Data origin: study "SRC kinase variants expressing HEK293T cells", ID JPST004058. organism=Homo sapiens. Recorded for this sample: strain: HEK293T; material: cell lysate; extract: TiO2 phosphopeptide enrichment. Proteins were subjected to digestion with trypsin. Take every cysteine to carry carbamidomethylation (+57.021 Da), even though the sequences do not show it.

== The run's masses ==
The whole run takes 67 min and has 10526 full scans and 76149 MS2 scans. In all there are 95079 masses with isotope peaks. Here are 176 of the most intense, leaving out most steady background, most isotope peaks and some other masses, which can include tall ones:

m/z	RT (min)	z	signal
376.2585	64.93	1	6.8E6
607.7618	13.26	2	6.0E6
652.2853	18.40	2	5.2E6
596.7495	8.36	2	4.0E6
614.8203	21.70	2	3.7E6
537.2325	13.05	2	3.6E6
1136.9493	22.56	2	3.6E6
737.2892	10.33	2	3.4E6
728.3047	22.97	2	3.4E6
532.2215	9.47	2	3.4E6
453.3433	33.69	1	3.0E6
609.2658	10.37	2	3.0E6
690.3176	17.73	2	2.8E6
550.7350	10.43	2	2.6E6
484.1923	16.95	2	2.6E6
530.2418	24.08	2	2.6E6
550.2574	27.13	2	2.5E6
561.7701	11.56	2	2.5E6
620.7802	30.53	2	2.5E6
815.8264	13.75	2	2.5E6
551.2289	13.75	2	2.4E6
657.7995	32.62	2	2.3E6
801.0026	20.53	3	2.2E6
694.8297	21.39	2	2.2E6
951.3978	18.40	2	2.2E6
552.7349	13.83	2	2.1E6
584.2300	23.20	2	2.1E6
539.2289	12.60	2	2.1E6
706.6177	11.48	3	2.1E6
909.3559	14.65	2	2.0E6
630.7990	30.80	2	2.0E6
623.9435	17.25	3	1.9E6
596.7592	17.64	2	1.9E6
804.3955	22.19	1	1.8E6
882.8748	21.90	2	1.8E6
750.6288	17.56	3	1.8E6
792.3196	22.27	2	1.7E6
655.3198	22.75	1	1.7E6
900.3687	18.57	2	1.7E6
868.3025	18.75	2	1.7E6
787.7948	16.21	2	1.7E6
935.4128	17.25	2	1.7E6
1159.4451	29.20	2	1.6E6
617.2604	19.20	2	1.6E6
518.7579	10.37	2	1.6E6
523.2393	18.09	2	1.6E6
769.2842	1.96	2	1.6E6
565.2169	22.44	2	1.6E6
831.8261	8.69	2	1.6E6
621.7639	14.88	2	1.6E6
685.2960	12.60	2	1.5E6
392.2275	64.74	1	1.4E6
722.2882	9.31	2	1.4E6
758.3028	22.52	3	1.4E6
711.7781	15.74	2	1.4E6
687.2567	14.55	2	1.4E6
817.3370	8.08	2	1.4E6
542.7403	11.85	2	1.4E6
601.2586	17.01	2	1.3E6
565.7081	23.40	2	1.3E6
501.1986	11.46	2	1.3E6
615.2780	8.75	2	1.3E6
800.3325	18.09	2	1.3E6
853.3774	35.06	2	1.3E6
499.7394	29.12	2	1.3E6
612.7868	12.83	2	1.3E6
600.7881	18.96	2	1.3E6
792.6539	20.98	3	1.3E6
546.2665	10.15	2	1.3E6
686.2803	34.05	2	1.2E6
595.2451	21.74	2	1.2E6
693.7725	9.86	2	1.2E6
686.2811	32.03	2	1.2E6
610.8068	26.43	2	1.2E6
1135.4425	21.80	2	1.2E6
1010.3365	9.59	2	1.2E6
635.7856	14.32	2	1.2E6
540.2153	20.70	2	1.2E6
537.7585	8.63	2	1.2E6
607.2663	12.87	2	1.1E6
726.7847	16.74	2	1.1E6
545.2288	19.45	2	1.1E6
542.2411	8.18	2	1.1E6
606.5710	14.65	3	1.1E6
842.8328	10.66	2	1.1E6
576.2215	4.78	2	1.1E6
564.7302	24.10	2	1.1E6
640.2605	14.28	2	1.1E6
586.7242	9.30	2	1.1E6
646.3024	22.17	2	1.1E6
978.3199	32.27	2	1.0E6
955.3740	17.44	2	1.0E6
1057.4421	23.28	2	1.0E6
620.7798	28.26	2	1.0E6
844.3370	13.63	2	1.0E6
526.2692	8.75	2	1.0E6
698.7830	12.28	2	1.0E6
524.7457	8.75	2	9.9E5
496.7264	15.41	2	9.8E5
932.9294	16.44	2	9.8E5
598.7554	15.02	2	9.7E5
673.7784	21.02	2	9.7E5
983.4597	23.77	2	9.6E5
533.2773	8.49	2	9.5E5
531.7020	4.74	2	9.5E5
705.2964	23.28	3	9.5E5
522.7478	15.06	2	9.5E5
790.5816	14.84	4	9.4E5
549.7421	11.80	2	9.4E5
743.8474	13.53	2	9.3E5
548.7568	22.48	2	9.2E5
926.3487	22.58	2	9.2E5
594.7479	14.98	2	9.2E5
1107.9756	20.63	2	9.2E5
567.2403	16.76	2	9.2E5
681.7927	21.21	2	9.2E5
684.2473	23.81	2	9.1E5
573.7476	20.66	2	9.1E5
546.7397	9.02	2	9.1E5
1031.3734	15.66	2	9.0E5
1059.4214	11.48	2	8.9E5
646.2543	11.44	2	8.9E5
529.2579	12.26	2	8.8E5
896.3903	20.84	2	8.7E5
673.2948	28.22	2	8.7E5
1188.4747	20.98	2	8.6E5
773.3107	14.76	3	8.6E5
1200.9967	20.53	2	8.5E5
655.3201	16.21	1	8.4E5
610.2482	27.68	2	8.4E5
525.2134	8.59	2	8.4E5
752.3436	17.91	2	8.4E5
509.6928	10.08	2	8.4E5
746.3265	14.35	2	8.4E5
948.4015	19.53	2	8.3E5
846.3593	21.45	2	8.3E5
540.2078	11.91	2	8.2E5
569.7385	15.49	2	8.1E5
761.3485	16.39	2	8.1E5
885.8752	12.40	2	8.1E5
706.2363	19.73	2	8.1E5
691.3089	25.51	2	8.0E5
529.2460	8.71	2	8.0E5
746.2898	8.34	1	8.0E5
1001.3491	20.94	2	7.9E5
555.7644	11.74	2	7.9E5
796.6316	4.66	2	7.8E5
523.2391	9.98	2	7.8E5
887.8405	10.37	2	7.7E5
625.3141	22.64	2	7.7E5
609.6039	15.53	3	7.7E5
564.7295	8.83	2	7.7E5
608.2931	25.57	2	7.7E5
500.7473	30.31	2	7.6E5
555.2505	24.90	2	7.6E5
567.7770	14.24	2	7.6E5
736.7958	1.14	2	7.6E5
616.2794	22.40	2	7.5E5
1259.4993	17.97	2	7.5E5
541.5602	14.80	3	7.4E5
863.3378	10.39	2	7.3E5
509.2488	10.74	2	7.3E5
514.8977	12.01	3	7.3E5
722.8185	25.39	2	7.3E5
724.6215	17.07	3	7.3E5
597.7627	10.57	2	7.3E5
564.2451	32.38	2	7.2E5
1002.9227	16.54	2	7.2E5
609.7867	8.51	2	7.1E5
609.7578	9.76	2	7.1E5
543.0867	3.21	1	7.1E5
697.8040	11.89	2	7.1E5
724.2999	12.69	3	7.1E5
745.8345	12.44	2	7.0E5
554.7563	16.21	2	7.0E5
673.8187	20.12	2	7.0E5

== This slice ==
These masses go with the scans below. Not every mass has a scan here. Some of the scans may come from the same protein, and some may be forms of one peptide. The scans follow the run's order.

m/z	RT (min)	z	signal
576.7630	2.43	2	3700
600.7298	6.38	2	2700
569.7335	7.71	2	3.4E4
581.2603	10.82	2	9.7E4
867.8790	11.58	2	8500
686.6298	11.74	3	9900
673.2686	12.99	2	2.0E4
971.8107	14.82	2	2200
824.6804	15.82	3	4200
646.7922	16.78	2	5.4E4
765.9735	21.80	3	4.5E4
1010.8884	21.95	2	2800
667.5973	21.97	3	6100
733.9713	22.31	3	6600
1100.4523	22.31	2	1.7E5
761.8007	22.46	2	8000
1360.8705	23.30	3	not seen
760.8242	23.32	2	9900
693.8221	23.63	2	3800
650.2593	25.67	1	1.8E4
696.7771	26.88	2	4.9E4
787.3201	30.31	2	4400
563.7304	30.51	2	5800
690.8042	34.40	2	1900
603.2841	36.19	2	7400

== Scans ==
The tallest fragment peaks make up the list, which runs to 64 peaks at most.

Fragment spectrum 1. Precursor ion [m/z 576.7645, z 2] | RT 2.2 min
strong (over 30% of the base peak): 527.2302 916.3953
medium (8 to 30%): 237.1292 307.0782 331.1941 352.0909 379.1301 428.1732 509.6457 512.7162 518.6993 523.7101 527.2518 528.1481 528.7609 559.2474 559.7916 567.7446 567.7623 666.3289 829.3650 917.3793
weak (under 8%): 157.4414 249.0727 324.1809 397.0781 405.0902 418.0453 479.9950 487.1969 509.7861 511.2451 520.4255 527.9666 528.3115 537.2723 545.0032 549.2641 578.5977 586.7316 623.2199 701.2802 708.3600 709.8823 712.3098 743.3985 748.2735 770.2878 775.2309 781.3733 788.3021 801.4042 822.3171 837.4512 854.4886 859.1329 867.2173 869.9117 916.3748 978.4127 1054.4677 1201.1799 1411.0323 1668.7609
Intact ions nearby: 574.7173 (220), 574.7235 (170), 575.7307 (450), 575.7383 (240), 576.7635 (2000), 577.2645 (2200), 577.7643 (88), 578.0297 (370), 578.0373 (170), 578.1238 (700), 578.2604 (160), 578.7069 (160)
Labelled peaks: y3 +PY(ph)K = 487.1969, y6 +GER = 829.3650, y7 +S = 916.3953, y8 2+ +H = 527.2302, b6 = 666.3289, precursor-H2O 2+ = 567.7623
Proposed peptide: VHSGERPY(ph)K
Est. probability: 0.95
Protein: Zinc finger protein 768 (ZNF768, Q9H5H4) (or a close relative)

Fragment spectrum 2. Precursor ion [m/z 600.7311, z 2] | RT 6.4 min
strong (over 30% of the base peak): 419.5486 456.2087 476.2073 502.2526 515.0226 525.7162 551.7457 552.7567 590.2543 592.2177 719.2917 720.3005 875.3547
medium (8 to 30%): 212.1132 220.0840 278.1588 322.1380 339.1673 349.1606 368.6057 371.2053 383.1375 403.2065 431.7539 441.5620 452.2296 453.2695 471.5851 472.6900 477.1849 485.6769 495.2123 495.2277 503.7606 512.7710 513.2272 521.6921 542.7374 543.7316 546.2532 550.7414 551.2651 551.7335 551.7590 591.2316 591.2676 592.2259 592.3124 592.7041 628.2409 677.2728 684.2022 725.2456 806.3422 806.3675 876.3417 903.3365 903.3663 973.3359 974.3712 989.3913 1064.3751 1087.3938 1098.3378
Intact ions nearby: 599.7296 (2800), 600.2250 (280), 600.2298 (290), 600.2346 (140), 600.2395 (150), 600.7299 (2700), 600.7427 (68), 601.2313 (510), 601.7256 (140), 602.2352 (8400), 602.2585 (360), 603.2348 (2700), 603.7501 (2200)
Labelled peaks: y4 = 476.2073, y5 +N = 590.2543, y6 +E = 719.2917, y7 +S = 806.3422, y8 +S(ph) = 973.3359, b6 = 725.2456, y8-H3PO4 = 875.3547, y9-H3PO4 = 989.3913, b5-H3PO4 = 513.2272, precursor-H3PO4 2+ = 551.7457, precursor-NH3 2+ = 592.2177
Proposed peptide: LNS(ph)SENGEDR
Est. probability: 0.50
Lower-ranked matches: LNSS(ph)ENGEDR, probability 0.50
Protein: Arginine/serine-rich coiled-coil protein 2 (RSRC2, Q7L4I2)

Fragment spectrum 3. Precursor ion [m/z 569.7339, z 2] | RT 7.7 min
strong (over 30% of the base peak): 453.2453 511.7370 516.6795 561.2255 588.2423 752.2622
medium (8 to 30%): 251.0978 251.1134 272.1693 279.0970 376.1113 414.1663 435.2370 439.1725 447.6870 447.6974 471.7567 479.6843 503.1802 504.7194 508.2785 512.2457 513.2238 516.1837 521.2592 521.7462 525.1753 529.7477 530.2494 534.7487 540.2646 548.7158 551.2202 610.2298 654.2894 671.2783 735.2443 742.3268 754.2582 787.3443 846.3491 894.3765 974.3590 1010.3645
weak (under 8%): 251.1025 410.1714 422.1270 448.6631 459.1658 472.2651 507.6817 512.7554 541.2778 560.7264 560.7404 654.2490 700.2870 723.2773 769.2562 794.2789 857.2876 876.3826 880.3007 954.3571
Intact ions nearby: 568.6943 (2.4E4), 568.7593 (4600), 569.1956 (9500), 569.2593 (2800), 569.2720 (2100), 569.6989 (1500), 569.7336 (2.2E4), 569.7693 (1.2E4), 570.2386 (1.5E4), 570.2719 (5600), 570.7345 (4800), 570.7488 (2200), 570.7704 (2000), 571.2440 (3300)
Labelled peaks: y4 = 588.2423, y5 +T(ph) = 769.2562, y8 +GPS = 1010.3645, b5 = 551.2202, y5-H3PO4 = 671.2783, b5-H3PO4 = 453.2453, b8-H3PO4 = 894.3765, b8-H2O = 974.3590, b8-H3PO4 2+ = 447.6870, precursor-H2O 2+ = 560.7264, precursor-NH3 2+ = 561.2255
Proposed peptide: KGPST(ph)PY(ph)TK
Est. probability: 0.80
Lower-ranked matches: KGPS(ph)TPY(ph)TK, probability 0.10; KGPST(ph)PYT(ph)K, probability 0.10
Protein: SWI/SNF complex subunit SMARCC2 (SMARCC2, Q8TAQ2)

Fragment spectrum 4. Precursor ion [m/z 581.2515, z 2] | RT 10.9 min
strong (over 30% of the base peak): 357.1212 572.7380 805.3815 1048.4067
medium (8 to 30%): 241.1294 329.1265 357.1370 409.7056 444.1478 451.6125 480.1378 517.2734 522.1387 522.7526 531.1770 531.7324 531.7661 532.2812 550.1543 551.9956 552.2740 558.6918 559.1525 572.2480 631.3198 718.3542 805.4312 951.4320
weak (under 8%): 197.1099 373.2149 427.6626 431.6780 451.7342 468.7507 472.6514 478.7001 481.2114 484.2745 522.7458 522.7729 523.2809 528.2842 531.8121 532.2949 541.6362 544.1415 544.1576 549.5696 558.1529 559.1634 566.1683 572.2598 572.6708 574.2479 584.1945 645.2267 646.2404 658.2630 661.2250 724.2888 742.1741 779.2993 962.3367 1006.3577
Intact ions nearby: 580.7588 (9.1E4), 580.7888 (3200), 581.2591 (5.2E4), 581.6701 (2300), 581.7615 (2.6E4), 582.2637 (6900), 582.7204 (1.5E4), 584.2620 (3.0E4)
Labelled peaks: y3 +PTR = 373.2149, y5 +SG = 517.2734, y6 +N = 631.3198, y7 +S = 718.3542, y8 +S = 805.3815, y9 +Y(ph) = 1048.4067, b2 +IY(ph) = 357.1212, b3 +S = 444.1478, b4 +S = 531.1770, b5 +N = 645.2267, a2 = 329.1265, precursor-H2O 2+ = 572.2480, precursor-NH3 2+ = 572.7380
Proposed peptide: IY(ph)SSNSGPTR
Est. probability: 0.99
Protein: Phosphatidylinositol 3,4,5-trisphosphate 3-phosphatase and dual-specificity protein phosphatase PTEN (PTEN, P60484)

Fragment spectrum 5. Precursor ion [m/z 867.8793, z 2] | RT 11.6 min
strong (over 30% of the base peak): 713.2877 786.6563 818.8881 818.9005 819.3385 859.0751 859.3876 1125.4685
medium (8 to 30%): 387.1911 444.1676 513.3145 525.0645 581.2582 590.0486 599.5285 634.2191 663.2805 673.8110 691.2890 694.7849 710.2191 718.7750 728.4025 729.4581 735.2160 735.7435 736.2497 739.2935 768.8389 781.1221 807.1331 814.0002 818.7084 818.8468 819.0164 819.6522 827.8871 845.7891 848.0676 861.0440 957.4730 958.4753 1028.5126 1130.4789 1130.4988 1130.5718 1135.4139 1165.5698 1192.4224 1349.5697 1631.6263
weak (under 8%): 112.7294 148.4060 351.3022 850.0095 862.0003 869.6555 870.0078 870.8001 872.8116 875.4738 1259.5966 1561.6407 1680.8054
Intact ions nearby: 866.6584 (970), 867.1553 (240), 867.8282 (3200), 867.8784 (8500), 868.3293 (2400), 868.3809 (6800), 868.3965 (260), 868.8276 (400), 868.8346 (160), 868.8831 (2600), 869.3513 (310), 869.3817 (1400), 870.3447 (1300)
Labelled peaks: y4 = 513.3145, y6 +QS = 728.4025, y8 +ND = 957.4730, y12 2+ = 739.2935, b3 +KEE = 387.1911, b9 = 1135.4139, b12-H3PO4 = 1349.5697, precursor-H3PO4 2+ = 818.8881
Proposed peptide: KEESHS(ph)NDQSPQIR
Est. probability: 0.50
Lower-ranked matches: KEES(ph)HSNDQSPQIR, probability 0.45
Protein: Echinoderm microtubule-associated protein-like 4 (EML4, Q9HC35)

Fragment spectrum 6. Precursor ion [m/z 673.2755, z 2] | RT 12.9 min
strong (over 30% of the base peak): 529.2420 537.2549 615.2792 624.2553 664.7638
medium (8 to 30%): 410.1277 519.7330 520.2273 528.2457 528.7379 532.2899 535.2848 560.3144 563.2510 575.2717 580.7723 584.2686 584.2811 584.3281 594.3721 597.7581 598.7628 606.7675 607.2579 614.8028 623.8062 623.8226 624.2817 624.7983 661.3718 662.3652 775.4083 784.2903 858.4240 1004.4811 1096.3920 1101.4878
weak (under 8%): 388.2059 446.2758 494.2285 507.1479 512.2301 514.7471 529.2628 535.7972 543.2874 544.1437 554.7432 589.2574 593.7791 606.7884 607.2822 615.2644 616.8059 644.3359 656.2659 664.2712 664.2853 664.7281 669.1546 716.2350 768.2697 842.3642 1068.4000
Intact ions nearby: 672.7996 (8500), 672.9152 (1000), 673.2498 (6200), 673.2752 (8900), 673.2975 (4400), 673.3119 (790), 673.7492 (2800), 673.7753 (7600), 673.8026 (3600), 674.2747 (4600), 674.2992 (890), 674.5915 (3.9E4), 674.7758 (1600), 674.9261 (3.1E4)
Labelled peaks: y4 = 446.2758, y5 +N = 560.3144, y6 +T = 661.3718, y7 +N = 775.4083, y7 2+ = 388.2059, y9 +DN = 1004.4811, y5-NH3 = 543.2874, y6-NH3 = 644.3359, y9-NH3 2+ = 494.2285, y10-H3PO4 2+ = 537.2549, y11-H3PO4 2+ = 580.7723, b10-H2O = 1096.3920, precursor-H3PO4 2+ = 624.2817, precursor-H2O 2+ = 664.2712, precursor-NH3 2+ = 664.7638
Proposed peptide: SSS(ph)DNNTNTLGR
Est. probability: 0.85
Lower-ranked matches: SS(ph)SDNNTNTLGR, probability 0.10; S(ph)SSDNNTNTLGR, probability 0.05
Protein: E3 ubiquitin-protein ligase HECTD1 (HECTD1, Q9ULT8)

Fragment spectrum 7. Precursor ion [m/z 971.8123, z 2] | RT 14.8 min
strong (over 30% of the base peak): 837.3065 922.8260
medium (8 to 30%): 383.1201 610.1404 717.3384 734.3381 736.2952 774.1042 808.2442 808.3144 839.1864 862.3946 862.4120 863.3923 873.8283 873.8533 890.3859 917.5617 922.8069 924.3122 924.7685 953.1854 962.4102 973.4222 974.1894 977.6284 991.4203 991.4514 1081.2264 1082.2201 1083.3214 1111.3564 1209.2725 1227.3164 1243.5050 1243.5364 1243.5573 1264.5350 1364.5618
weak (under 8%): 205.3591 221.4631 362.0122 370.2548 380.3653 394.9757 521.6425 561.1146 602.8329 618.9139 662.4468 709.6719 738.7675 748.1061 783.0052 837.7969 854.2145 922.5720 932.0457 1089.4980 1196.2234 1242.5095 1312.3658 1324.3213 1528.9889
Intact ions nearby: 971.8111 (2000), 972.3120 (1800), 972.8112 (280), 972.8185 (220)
Labelled peaks: no ion series assigned
Proposed peptide: none found

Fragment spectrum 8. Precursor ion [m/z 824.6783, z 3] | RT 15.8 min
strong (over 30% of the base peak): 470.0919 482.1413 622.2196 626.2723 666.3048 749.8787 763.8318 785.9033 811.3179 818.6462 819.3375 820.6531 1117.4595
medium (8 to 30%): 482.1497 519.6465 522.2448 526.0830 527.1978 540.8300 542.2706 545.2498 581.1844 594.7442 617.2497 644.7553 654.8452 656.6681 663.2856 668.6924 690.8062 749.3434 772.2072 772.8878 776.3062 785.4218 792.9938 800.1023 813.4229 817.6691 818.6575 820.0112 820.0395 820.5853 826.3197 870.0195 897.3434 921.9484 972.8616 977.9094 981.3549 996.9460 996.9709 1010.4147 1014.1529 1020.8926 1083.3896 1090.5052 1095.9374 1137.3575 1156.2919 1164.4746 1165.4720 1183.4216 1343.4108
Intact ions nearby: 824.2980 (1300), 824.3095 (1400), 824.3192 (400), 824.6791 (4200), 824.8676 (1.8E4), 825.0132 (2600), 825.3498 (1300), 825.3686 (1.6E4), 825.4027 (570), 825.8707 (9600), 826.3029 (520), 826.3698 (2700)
Labelled peaks: y3 +Y(ph)HK = 527.1978, y4 +V = 626.2723, y8 2+ = 545.2498, y10 2+ +YQ = 690.8062, y17 2+ = 1117.4595, b3 +THY(ph) = 482.1413, b13 2+ = 811.3179, precursor-H2O 3+ = 818.6575
Proposed peptide: THY(ph)PAQQGEYQTHQPVY(ph)HK
Est. probability: 0.75
Lower-ranked matches: THY(ph)PAQQGEY(ph)QTHQPVYHK, probability 0.10
Protein: BAG family molecular chaperone regulator 3 (BAG3, O95817)

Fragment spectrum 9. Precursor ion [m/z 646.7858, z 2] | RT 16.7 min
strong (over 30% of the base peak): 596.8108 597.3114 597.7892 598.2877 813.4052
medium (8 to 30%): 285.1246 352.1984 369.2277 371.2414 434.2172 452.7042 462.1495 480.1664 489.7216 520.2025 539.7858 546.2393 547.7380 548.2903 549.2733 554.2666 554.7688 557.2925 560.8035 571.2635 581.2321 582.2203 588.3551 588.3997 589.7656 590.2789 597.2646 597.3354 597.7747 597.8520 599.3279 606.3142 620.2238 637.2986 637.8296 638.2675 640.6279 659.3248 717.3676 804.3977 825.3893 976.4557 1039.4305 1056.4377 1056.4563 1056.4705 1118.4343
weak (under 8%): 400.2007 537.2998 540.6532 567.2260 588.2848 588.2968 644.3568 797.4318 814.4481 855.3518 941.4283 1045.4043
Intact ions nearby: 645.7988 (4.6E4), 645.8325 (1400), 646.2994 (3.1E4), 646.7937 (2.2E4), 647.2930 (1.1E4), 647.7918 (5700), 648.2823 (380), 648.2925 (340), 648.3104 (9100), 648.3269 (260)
Labelled peaks: y3 +MQR = 434.2172, y5 +PG = 588.2968, y7 +PQ = 813.4052, y8 +Y(ph) = 1056.4377, b3 +HVY(ph) = 480.1664, b9 = 1118.4343, y5-NH3 = 571.2635, y8-NH3 2+ = 520.2025, b3-H2O = 462.1495, precursor-H3PO4 2+ = 597.7892, precursor-NH3 2+ = 638.2675
Proposed peptide: HVY(ph)PQPGMQR
Est. probability: 0.99
Protein: BAG family molecular chaperone regulator 3 (BAG3, O95817)

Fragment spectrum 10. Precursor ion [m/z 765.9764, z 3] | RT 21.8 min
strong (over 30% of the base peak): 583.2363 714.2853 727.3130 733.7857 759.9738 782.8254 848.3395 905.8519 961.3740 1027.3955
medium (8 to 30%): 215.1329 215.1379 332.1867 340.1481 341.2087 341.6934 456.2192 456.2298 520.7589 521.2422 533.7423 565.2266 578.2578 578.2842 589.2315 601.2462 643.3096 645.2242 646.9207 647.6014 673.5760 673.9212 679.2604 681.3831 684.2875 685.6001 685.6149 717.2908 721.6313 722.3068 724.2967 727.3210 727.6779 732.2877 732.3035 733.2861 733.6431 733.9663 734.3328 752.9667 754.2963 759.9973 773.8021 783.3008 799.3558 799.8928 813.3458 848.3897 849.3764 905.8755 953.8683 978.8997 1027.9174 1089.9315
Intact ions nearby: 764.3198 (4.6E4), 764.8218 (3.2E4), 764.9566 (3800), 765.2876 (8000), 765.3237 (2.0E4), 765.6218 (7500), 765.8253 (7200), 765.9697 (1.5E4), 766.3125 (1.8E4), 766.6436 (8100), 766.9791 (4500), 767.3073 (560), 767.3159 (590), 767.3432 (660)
Labelled peaks: y6 = 681.3831, y8 2+ +DD = 456.2192, y10 2+ +DE = 578.2578, y12 2+ +T(ph)E = 733.2861, y13 2+ +V = 782.8254, y14 2+ +M = 848.3395, y15 2+ +D = 905.8519, y16 3+ +Q = 646.9207, y17 2+ +D = 1027.3955, b5 = 601.2462, b6 +M = 732.2877, y6-H2O 2+ = 332.1867, y12-H3PO4 2+ = 684.2875, y13-H2O 2+ = 773.8021, y14-H3PO4 2+ = 799.3558, y16-NH3 2+ = 961.3740, b3-H2O = 340.1481, b5-H2O = 583.2363, b6-H2O = 714.2853, b7-H2O = 813.3458, a2 = 215.1379, precursor-H2O 3+ = 759.9738, y12 2+ isotope = 733.7857
Proposed peptide: ELDQDMVT(ph)EDEDDPGSHKR
Est. probability: 0.90
Protein: Bromodomain adjacent to zinc finger domain protein 1A (BAZ1A, Q9NRL2)

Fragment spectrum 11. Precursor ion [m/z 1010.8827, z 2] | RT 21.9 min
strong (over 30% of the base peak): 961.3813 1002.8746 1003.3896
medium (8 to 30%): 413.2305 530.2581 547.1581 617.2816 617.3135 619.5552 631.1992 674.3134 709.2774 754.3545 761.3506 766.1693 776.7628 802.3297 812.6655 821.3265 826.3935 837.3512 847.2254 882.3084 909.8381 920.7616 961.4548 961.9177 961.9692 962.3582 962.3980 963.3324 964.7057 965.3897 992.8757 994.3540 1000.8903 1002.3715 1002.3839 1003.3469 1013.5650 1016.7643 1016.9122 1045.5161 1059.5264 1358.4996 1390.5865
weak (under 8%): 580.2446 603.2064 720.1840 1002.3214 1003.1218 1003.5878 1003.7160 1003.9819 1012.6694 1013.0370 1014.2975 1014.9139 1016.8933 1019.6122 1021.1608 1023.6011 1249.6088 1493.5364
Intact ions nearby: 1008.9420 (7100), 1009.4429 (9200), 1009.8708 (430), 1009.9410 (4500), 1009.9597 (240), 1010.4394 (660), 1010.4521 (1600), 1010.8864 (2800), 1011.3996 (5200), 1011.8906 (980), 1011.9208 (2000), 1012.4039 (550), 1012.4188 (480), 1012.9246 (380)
Labelled peaks: y4 = 530.2581, y5 +S = 617.2816, y6 +H = 754.3545, y12 = 1390.5865, b4 = 631.1992, a4 = 603.2064, precursor-H3PO4 2+ = 961.9177, precursor-NH3 2+ = 1002.3715
Proposed peptide: CQY(ph)VGNCSFAHSPEER
Est. probability: 0.85
Protein: Zinc finger CCCH domain-containing protein 7A (ZC3H7A, Q8IWR0) (or a close relative)

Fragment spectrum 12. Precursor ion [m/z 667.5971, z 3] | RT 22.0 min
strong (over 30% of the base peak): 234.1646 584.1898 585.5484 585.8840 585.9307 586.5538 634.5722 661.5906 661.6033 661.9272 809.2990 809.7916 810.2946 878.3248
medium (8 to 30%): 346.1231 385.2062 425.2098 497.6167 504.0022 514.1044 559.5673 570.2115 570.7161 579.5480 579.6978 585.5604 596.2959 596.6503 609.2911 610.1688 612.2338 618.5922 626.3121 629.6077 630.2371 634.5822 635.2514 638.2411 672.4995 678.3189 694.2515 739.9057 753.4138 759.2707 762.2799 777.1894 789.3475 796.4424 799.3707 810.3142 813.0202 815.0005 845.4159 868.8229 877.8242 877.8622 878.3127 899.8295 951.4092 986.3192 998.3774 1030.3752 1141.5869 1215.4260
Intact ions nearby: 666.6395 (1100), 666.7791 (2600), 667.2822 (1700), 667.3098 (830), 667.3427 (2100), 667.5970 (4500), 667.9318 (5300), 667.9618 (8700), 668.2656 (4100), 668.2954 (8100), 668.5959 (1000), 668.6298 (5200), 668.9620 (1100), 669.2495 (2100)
Labelled peaks: y4 = 626.3121, y9 2+ = 694.2515, y11 2+ +TE = 809.2990, y12 2+ +H = 877.8242, y12 3+ = 585.5484, y13 3+ +F = 634.5722, b9 = 1215.4260, y4-NH3 = 609.2911, y7-NH3 2+ = 570.7161, y12-H2O 2+ = 868.8229, precursor-H2O 3+ = 661.5906, precursor-NH3 3+ = 661.9272
Proposed peptide: VFHTEDDQY(ph)CWQHR
Est. probability: 0.90
Protein: Zinc finger CCCH domain-containing protein 7A (ZC3H7A, Q8IWR0)

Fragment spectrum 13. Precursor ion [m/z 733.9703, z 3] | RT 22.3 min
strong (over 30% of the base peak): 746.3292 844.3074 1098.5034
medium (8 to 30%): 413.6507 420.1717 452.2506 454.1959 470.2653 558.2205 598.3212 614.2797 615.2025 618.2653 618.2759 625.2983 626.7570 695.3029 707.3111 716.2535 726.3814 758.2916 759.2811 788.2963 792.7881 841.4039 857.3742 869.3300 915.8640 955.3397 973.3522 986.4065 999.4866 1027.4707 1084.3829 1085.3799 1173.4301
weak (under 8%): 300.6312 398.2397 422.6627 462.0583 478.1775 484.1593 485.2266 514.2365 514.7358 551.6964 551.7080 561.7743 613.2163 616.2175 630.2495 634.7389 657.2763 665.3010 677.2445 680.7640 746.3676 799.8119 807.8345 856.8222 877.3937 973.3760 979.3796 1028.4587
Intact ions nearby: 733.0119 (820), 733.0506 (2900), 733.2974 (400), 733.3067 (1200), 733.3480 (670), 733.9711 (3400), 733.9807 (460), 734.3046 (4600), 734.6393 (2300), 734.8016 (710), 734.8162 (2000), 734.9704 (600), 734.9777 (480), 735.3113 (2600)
Labelled peaks: y5 = 615.2025, y6 +T = 716.2535, y8 +GA = 844.3074, y8 2+ = 422.6627, y9 +E = 973.3522, y10 2+ +E = 551.6964, y11 +A = 1173.4301, b5 = 470.2653, b6 +Q = 598.3212, b7 +Q = 726.3814, b8 +D = 841.4039, b10 +GE = 1027.4707, b11 +A = 1098.5034, y6-H3PO4 = 618.2759, y8-H3PO4 = 746.3292, y8-H2O 2+ = 413.6507, y9-H2O = 955.3397, y9-H2O 2+ = 478.1775, y10-H2O = 1084.3829, y10-NH3 = 1085.3799, y15-H2O 2+ = 792.7881, y16-H2O 2+ = 856.8222, b5-H2O = 452.2506
Proposed peptide: GLAEVQQDGEAEEGATS(ph)DGEK
Est. probability: 0.95
Lower-ranked matches: GLAEVQQDGEAEEGAT(ph)SDGEK, probability 0.05
Protein: A-kinase anchor protein 12 (AKAP12, Q02952)

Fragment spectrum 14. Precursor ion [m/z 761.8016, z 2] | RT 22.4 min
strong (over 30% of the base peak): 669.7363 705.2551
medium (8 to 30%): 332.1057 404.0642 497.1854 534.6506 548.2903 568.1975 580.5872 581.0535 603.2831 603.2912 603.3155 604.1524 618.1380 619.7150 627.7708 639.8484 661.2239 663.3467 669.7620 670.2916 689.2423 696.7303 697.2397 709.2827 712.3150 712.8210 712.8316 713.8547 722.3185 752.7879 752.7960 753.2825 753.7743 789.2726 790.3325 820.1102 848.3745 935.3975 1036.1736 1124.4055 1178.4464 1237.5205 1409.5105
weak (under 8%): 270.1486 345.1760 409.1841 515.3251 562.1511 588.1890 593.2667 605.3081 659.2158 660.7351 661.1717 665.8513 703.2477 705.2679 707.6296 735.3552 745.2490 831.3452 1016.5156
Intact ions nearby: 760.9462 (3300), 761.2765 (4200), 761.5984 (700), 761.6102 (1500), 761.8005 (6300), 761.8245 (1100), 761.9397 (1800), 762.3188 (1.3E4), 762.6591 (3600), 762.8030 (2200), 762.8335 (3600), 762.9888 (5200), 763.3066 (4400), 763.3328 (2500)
Labelled peaks: y5 = 603.2912, y7 +NM = 848.3745, y8 +S = 935.3975, y9 +Y(ph) = 1178.4464, y10 2+ +C = 669.7363, y11 +A = 1409.5105, y11 2+ = 705.2551, b4 = 588.1890, b6 +SN = 789.2726, b9 +MGF = 1124.4055, y7-NH3 = 831.3452, y10-H2O 2+ = 660.7351, y10-NH3 2+ = 661.2239, y11-NH3 2+ = 696.7303, precursor-H3PO4 2+ = 712.8210, precursor-H2O 2+ = 752.7879, precursor-NH3 2+ = 753.2825
Proposed peptide: IACY(ph)SNMGFHDK
Est. probability: 0.99
Protein: Zinc finger CCCH domain-containing protein 7A (ZC3H7A, Q8IWR0)

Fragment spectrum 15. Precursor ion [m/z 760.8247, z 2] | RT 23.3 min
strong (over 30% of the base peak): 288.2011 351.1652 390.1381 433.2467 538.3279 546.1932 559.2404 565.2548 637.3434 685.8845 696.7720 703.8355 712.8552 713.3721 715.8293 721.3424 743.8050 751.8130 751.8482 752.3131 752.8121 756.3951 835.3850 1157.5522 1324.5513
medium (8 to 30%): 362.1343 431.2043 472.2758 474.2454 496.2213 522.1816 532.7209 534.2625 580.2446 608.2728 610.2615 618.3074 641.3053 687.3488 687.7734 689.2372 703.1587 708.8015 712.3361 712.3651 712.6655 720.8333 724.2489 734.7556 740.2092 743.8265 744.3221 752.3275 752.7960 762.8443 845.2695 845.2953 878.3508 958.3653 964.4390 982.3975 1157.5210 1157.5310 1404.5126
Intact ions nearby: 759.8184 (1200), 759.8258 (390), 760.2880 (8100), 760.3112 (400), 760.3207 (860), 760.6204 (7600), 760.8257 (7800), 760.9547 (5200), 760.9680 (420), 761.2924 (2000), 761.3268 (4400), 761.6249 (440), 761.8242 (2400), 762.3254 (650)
Labelled peaks: y2 +LR = 288.2011, y5 +LCC = 721.3424, y6 +N = 835.3850, y7 +E = 964.4390, y10 2+ +QGY(ph) = 696.7720, y3-NH3 = 431.2043, y10-H2O 2+ = 687.7734, precursor-H2O 2+ = 751.8130, precursor-NH3 2+ = 752.3131, precursor-NH3 2+ isotope = 752.8121
Proposed peptide: KQGY(ph)ENLCCLR
Est. probability: 0.99
Protein: Protein BUD31 homolog (BUD31, P41223)

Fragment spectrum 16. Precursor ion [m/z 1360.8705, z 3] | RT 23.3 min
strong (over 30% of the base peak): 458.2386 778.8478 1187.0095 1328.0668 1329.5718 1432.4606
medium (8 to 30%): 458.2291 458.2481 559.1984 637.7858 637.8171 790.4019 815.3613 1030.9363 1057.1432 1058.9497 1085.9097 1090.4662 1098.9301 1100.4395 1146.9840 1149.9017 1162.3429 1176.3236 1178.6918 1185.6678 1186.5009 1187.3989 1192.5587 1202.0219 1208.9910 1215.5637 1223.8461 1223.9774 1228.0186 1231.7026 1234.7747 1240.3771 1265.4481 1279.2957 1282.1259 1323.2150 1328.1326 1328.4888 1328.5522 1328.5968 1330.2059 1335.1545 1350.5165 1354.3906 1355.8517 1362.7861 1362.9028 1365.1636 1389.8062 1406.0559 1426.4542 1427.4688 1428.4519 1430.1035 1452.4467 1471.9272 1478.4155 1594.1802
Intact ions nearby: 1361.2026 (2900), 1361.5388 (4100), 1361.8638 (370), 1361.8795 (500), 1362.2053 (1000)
Labelled peaks: no ion series assigned
Proposed peptide: none found

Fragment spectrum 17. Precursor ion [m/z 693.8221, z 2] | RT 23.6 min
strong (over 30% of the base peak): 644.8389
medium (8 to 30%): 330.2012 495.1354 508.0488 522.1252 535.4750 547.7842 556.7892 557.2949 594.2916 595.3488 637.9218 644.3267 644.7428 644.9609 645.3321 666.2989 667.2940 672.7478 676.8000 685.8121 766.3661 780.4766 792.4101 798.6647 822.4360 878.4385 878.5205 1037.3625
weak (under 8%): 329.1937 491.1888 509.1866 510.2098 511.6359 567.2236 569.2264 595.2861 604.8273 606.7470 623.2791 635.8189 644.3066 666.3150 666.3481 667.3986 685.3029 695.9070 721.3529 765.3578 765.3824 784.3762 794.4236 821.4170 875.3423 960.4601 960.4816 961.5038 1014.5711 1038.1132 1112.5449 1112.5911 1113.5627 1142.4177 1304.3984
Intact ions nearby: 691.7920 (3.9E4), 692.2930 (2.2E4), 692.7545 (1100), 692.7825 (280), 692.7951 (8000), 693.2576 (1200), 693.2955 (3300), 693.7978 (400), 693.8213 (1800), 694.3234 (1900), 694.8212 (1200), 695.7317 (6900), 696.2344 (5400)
Labelled peaks: y3 +PGR = 329.1937, y4 +T(ph) = 510.2098, y5 +G = 567.2236, y6 +V = 666.2989, y7 +V = 765.3578, y8 +I = 878.4385, y10 +PH = 1112.5449, y10 2+ = 556.7892, b4 = 509.1866, b6 +IV = 721.3529, y7-H3PO4 = 667.3986, y8-H3PO4 = 780.4766, y10-H3PO4 = 1014.5711, y10-H2O 2+ = 547.7842, b4-H2O = 491.1888, b9-H3PO4 = 960.4816, precursor-H3PO4 2+ = 644.8389, precursor-NH3 2+ = 685.3029, y10 2+ isotope = 557.2949
Proposed peptide: NCPHIVVGT(ph)PGR
Est. probability: 0.99
Protein: Spliceosome RNA helicase DDX39B (DDX39B, Q13838)

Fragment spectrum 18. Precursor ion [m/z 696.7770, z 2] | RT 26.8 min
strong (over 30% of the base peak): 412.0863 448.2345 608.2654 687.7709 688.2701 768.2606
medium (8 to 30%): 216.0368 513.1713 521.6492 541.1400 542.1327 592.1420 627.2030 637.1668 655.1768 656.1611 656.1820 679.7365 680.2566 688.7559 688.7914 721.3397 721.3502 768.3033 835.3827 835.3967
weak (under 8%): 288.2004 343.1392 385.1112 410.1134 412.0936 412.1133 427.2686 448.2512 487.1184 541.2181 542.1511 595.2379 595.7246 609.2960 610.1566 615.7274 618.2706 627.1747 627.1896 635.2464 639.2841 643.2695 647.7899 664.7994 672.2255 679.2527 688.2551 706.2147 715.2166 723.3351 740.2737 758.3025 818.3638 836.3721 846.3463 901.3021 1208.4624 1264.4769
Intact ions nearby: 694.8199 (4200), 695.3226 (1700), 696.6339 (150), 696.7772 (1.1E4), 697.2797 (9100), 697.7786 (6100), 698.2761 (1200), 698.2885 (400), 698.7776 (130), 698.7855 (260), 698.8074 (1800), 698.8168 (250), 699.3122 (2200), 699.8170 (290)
Compared with scan 15, this peptide measures about 128.10 Da lighter. The peaks in common include that scan's y2, y5 and y6.
Labelled peaks: y2 +LR = 288.2004, y3 +C = 448.2345, y4 +C = 608.2654, y5 +L = 721.3502, y6 +N = 835.3967, y9 +GY(ph)E = 1264.4769, y6-NH3 = 818.3638, y8-H2O 2+ = 595.2379, y8-NH3 2+ = 595.7246, b3-NH3 = 412.0936, b4-NH3 = 541.1400, b5-NH3 = 655.1768, b6-NH3 = 768.2606, precursor-H3PO4 2+ = 647.7899, precursor-H2O 2+ = 687.7709, precursor-NH3 2+ = 688.2551, precursor-H2O 2+ isotope = 688.2701, precursor-NH3 2+ isotope = 688.7559
Proposed peptide: QGY(ph)ENLCCLR
Est. probability: 0.99
Protein: Protein BUD31 homolog (BUD31, P41223)

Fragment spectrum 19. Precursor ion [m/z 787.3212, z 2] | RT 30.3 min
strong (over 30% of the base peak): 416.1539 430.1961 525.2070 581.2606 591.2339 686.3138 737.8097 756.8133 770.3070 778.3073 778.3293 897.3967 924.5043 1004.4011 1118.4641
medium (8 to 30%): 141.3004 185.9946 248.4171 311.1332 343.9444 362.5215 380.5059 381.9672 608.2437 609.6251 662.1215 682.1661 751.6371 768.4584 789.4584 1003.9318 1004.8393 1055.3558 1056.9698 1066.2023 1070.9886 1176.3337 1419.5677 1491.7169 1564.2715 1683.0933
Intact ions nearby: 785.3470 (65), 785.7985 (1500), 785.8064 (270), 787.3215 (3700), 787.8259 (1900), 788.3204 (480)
Labelled peaks: y7 = 1004.4011, y8 +N = 1118.4641, y10 +DW = 1419.5677, precursor-H2O 2+ = 778.3073
Proposed peptide: GPDWNTELY(ph)NER
Est. probability: 0.75
Lower-ranked matches: GPDWNT(ph)ELYNER, probability 0.15
Protein: Phosphorylase b kinase regulatory subunit alpha, skeletal muscle isoform (PHKA1, P46020)

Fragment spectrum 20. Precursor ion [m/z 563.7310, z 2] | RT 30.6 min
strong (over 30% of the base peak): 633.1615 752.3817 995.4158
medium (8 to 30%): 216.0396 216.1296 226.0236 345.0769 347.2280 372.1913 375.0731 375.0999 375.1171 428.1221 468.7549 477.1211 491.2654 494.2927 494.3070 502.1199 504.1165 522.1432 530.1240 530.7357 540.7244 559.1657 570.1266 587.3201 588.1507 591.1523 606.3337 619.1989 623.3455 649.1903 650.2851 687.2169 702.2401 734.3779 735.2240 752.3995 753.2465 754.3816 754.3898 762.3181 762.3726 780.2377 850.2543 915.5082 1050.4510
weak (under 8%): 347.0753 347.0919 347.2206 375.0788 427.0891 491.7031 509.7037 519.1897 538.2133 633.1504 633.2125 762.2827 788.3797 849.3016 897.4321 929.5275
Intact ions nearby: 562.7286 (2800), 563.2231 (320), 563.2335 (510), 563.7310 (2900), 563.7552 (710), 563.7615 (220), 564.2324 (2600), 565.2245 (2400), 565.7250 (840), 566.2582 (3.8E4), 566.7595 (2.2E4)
Labelled peaks: y3 +LSK = 347.2280, y4 +F = 494.2927, y5 +E = 623.3455, y6 +E = 752.3817, y7 +Y(ph) = 995.4158, b2 +MY(ph) = 375.0788, b3 +E = 504.1165, b4 +E = 633.1615, b5 +F = 780.2377, y6-H2O = 734.3779, int. Y(ph)EE = 502.1199, int. Y(ph)EEF = 649.1903, imm(Y(ph)) = 216.0396
Proposed peptide: MY(ph)EEFLSK
Est. probability: 0.99
Protein: cAMP-dependent protein kinase type I-beta regulatory subunit (PRKAR1B, P31321) (or a close relative)

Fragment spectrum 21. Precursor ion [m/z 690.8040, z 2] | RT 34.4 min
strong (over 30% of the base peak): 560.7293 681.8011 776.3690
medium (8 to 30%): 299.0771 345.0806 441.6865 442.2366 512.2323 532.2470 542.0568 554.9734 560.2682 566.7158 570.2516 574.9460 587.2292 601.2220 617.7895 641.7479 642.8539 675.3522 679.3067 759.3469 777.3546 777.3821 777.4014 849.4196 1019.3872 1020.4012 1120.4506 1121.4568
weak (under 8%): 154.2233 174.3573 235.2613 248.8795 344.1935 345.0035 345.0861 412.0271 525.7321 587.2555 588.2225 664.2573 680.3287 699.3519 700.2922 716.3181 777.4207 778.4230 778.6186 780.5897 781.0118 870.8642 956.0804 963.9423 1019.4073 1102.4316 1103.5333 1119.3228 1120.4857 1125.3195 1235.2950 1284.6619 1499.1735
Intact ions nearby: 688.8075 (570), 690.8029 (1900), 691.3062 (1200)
Labelled peaks: y4 = 532.2470, y5 +F = 679.3067, y6 +P = 776.3690, y7 +Y(ph) = 1019.4073, y8 +T = 1120.4506, y8 2+ = 560.7293, y6-NH3 = 759.3469, y8-H2O = 1102.4316, b3-H2O = 344.1935, b4-H2O = 587.2292, precursor-H2O 2+ = 681.8011, int. TY(ph) = 345.0861, y8 isotope = 1121.4568
Proposed peptide: FITY(ph)PFDQNR
Est. probability: 0.99
Protein: RNA polymerase II-associated factor 1 homolog (PAF1, Q8N7H5)

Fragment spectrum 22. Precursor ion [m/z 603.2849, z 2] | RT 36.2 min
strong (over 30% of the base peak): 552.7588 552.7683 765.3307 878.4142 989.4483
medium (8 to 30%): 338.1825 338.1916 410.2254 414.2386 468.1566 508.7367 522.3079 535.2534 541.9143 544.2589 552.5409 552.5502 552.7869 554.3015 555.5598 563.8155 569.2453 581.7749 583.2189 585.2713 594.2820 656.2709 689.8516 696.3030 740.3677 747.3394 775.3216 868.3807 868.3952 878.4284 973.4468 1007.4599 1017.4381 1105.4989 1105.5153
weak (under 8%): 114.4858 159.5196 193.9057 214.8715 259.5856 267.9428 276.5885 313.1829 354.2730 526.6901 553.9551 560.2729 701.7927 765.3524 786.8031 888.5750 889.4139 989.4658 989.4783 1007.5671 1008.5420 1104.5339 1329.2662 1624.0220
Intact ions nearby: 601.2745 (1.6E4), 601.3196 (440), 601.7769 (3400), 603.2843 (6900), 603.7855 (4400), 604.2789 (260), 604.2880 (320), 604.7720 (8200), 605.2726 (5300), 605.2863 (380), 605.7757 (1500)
Labelled peaks: y2 +YR = 338.1825, y4 +LA = 522.3079, y5 +Y(ph) = 765.3307, y6 +I = 878.4142, y7 +E = 1007.4599, y8 2+ +P = 552.7588, b7 = 868.3807, y7-H2O = 989.4483, precursor-H3PO4 2+ = 554.3015, precursor-H2O 2+ = 594.2820, int. PEIY(ph) = 583.2189, int. PEIY(ph)L = 696.3030
Proposed peptide: TPEIY(ph)LAYR
Est. probability: 0.99
Protein: SWI/SNF complex subunit SMARCC1 (SMARCC1, Q92922) (or a close relative)

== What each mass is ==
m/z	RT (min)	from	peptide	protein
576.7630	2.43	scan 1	VHSGERPY(ph)K	ZNF768 (or a close relative)
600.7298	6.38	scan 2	LNS(ph)SENGEDR (site uncertain)	RSRC2
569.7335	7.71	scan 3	KGPST(ph)PY(ph)TK (site uncertain)	SMARCC2
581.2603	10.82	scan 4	IY(ph)SSNSGPTR	PTEN
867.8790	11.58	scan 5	KEESHS(ph)NDQSPQIR (site uncertain)	EML4
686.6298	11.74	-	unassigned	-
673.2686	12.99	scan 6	SSS(ph)DNNTNTLGR (site uncertain)	HECTD1
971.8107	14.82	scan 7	unassigned	-
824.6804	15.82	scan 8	THY(ph)PAQQGEYQTHQPVY(ph)HK (site uncertain)	BAG3
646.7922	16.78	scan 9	HVY(ph)PQPGMQR	BAG3
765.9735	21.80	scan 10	ELDQDMVT(ph)EDEDDPGSHKR	BAZ1A
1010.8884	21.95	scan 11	CQY(ph)VGNCSFAHSPEER	ZC3H7A (or a close relative)
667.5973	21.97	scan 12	VFHTEDDQY(ph)CWQHR	ZC3H7A
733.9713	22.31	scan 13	GLAEVQQDGEAEEGATS(ph)DGEK (site uncertain)	AKAP12
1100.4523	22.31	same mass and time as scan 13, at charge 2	GLAEVQQDGEAEEGATS(ph)DGEK (site uncertain)	AKAP12
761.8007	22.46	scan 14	IACY(ph)SNMGFHDK	ZC3H7A
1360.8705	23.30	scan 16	unassigned	-
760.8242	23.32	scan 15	KQGY(ph)ENLCCLR	BUD31
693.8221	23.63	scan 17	NCPHIVVGT(ph)PGR	DDX39B
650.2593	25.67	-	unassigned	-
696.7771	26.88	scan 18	QGY(ph)ENLCCLR	BUD31
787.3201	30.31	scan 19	GPDWNTELY(ph)NER (site uncertain)	PHKA1
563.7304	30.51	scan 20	MY(ph)EEFLSK	PRKAR1B (or a close relative)
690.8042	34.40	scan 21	FITY(ph)PFDQNR	PAF1
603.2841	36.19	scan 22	TPEIY(ph)LAYR	SMARCC1 (or a close relative)

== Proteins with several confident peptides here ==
- Scans 8 and 9: 2 peptides of BAG family molecular chaperone regulator 3 (BAG3, O95817). These scans cover residues 112-121 and 231-249 of its 575 residues.
- Scans 11, 12 and 14: 3 peptides of Zinc finger CCCH domain-containing protein 7A (ZC3H7A, Q8IWR0). These scans cover residues 96-107, 784-799 and 885-898 of its 971 residues. 1 of the peptides could also come from a close relative.
- Scans 15 and 18: 2 peptides of Protein BUD31 homolog (BUD31, P41223). These scans cover residues 94-104 of its 144 residues.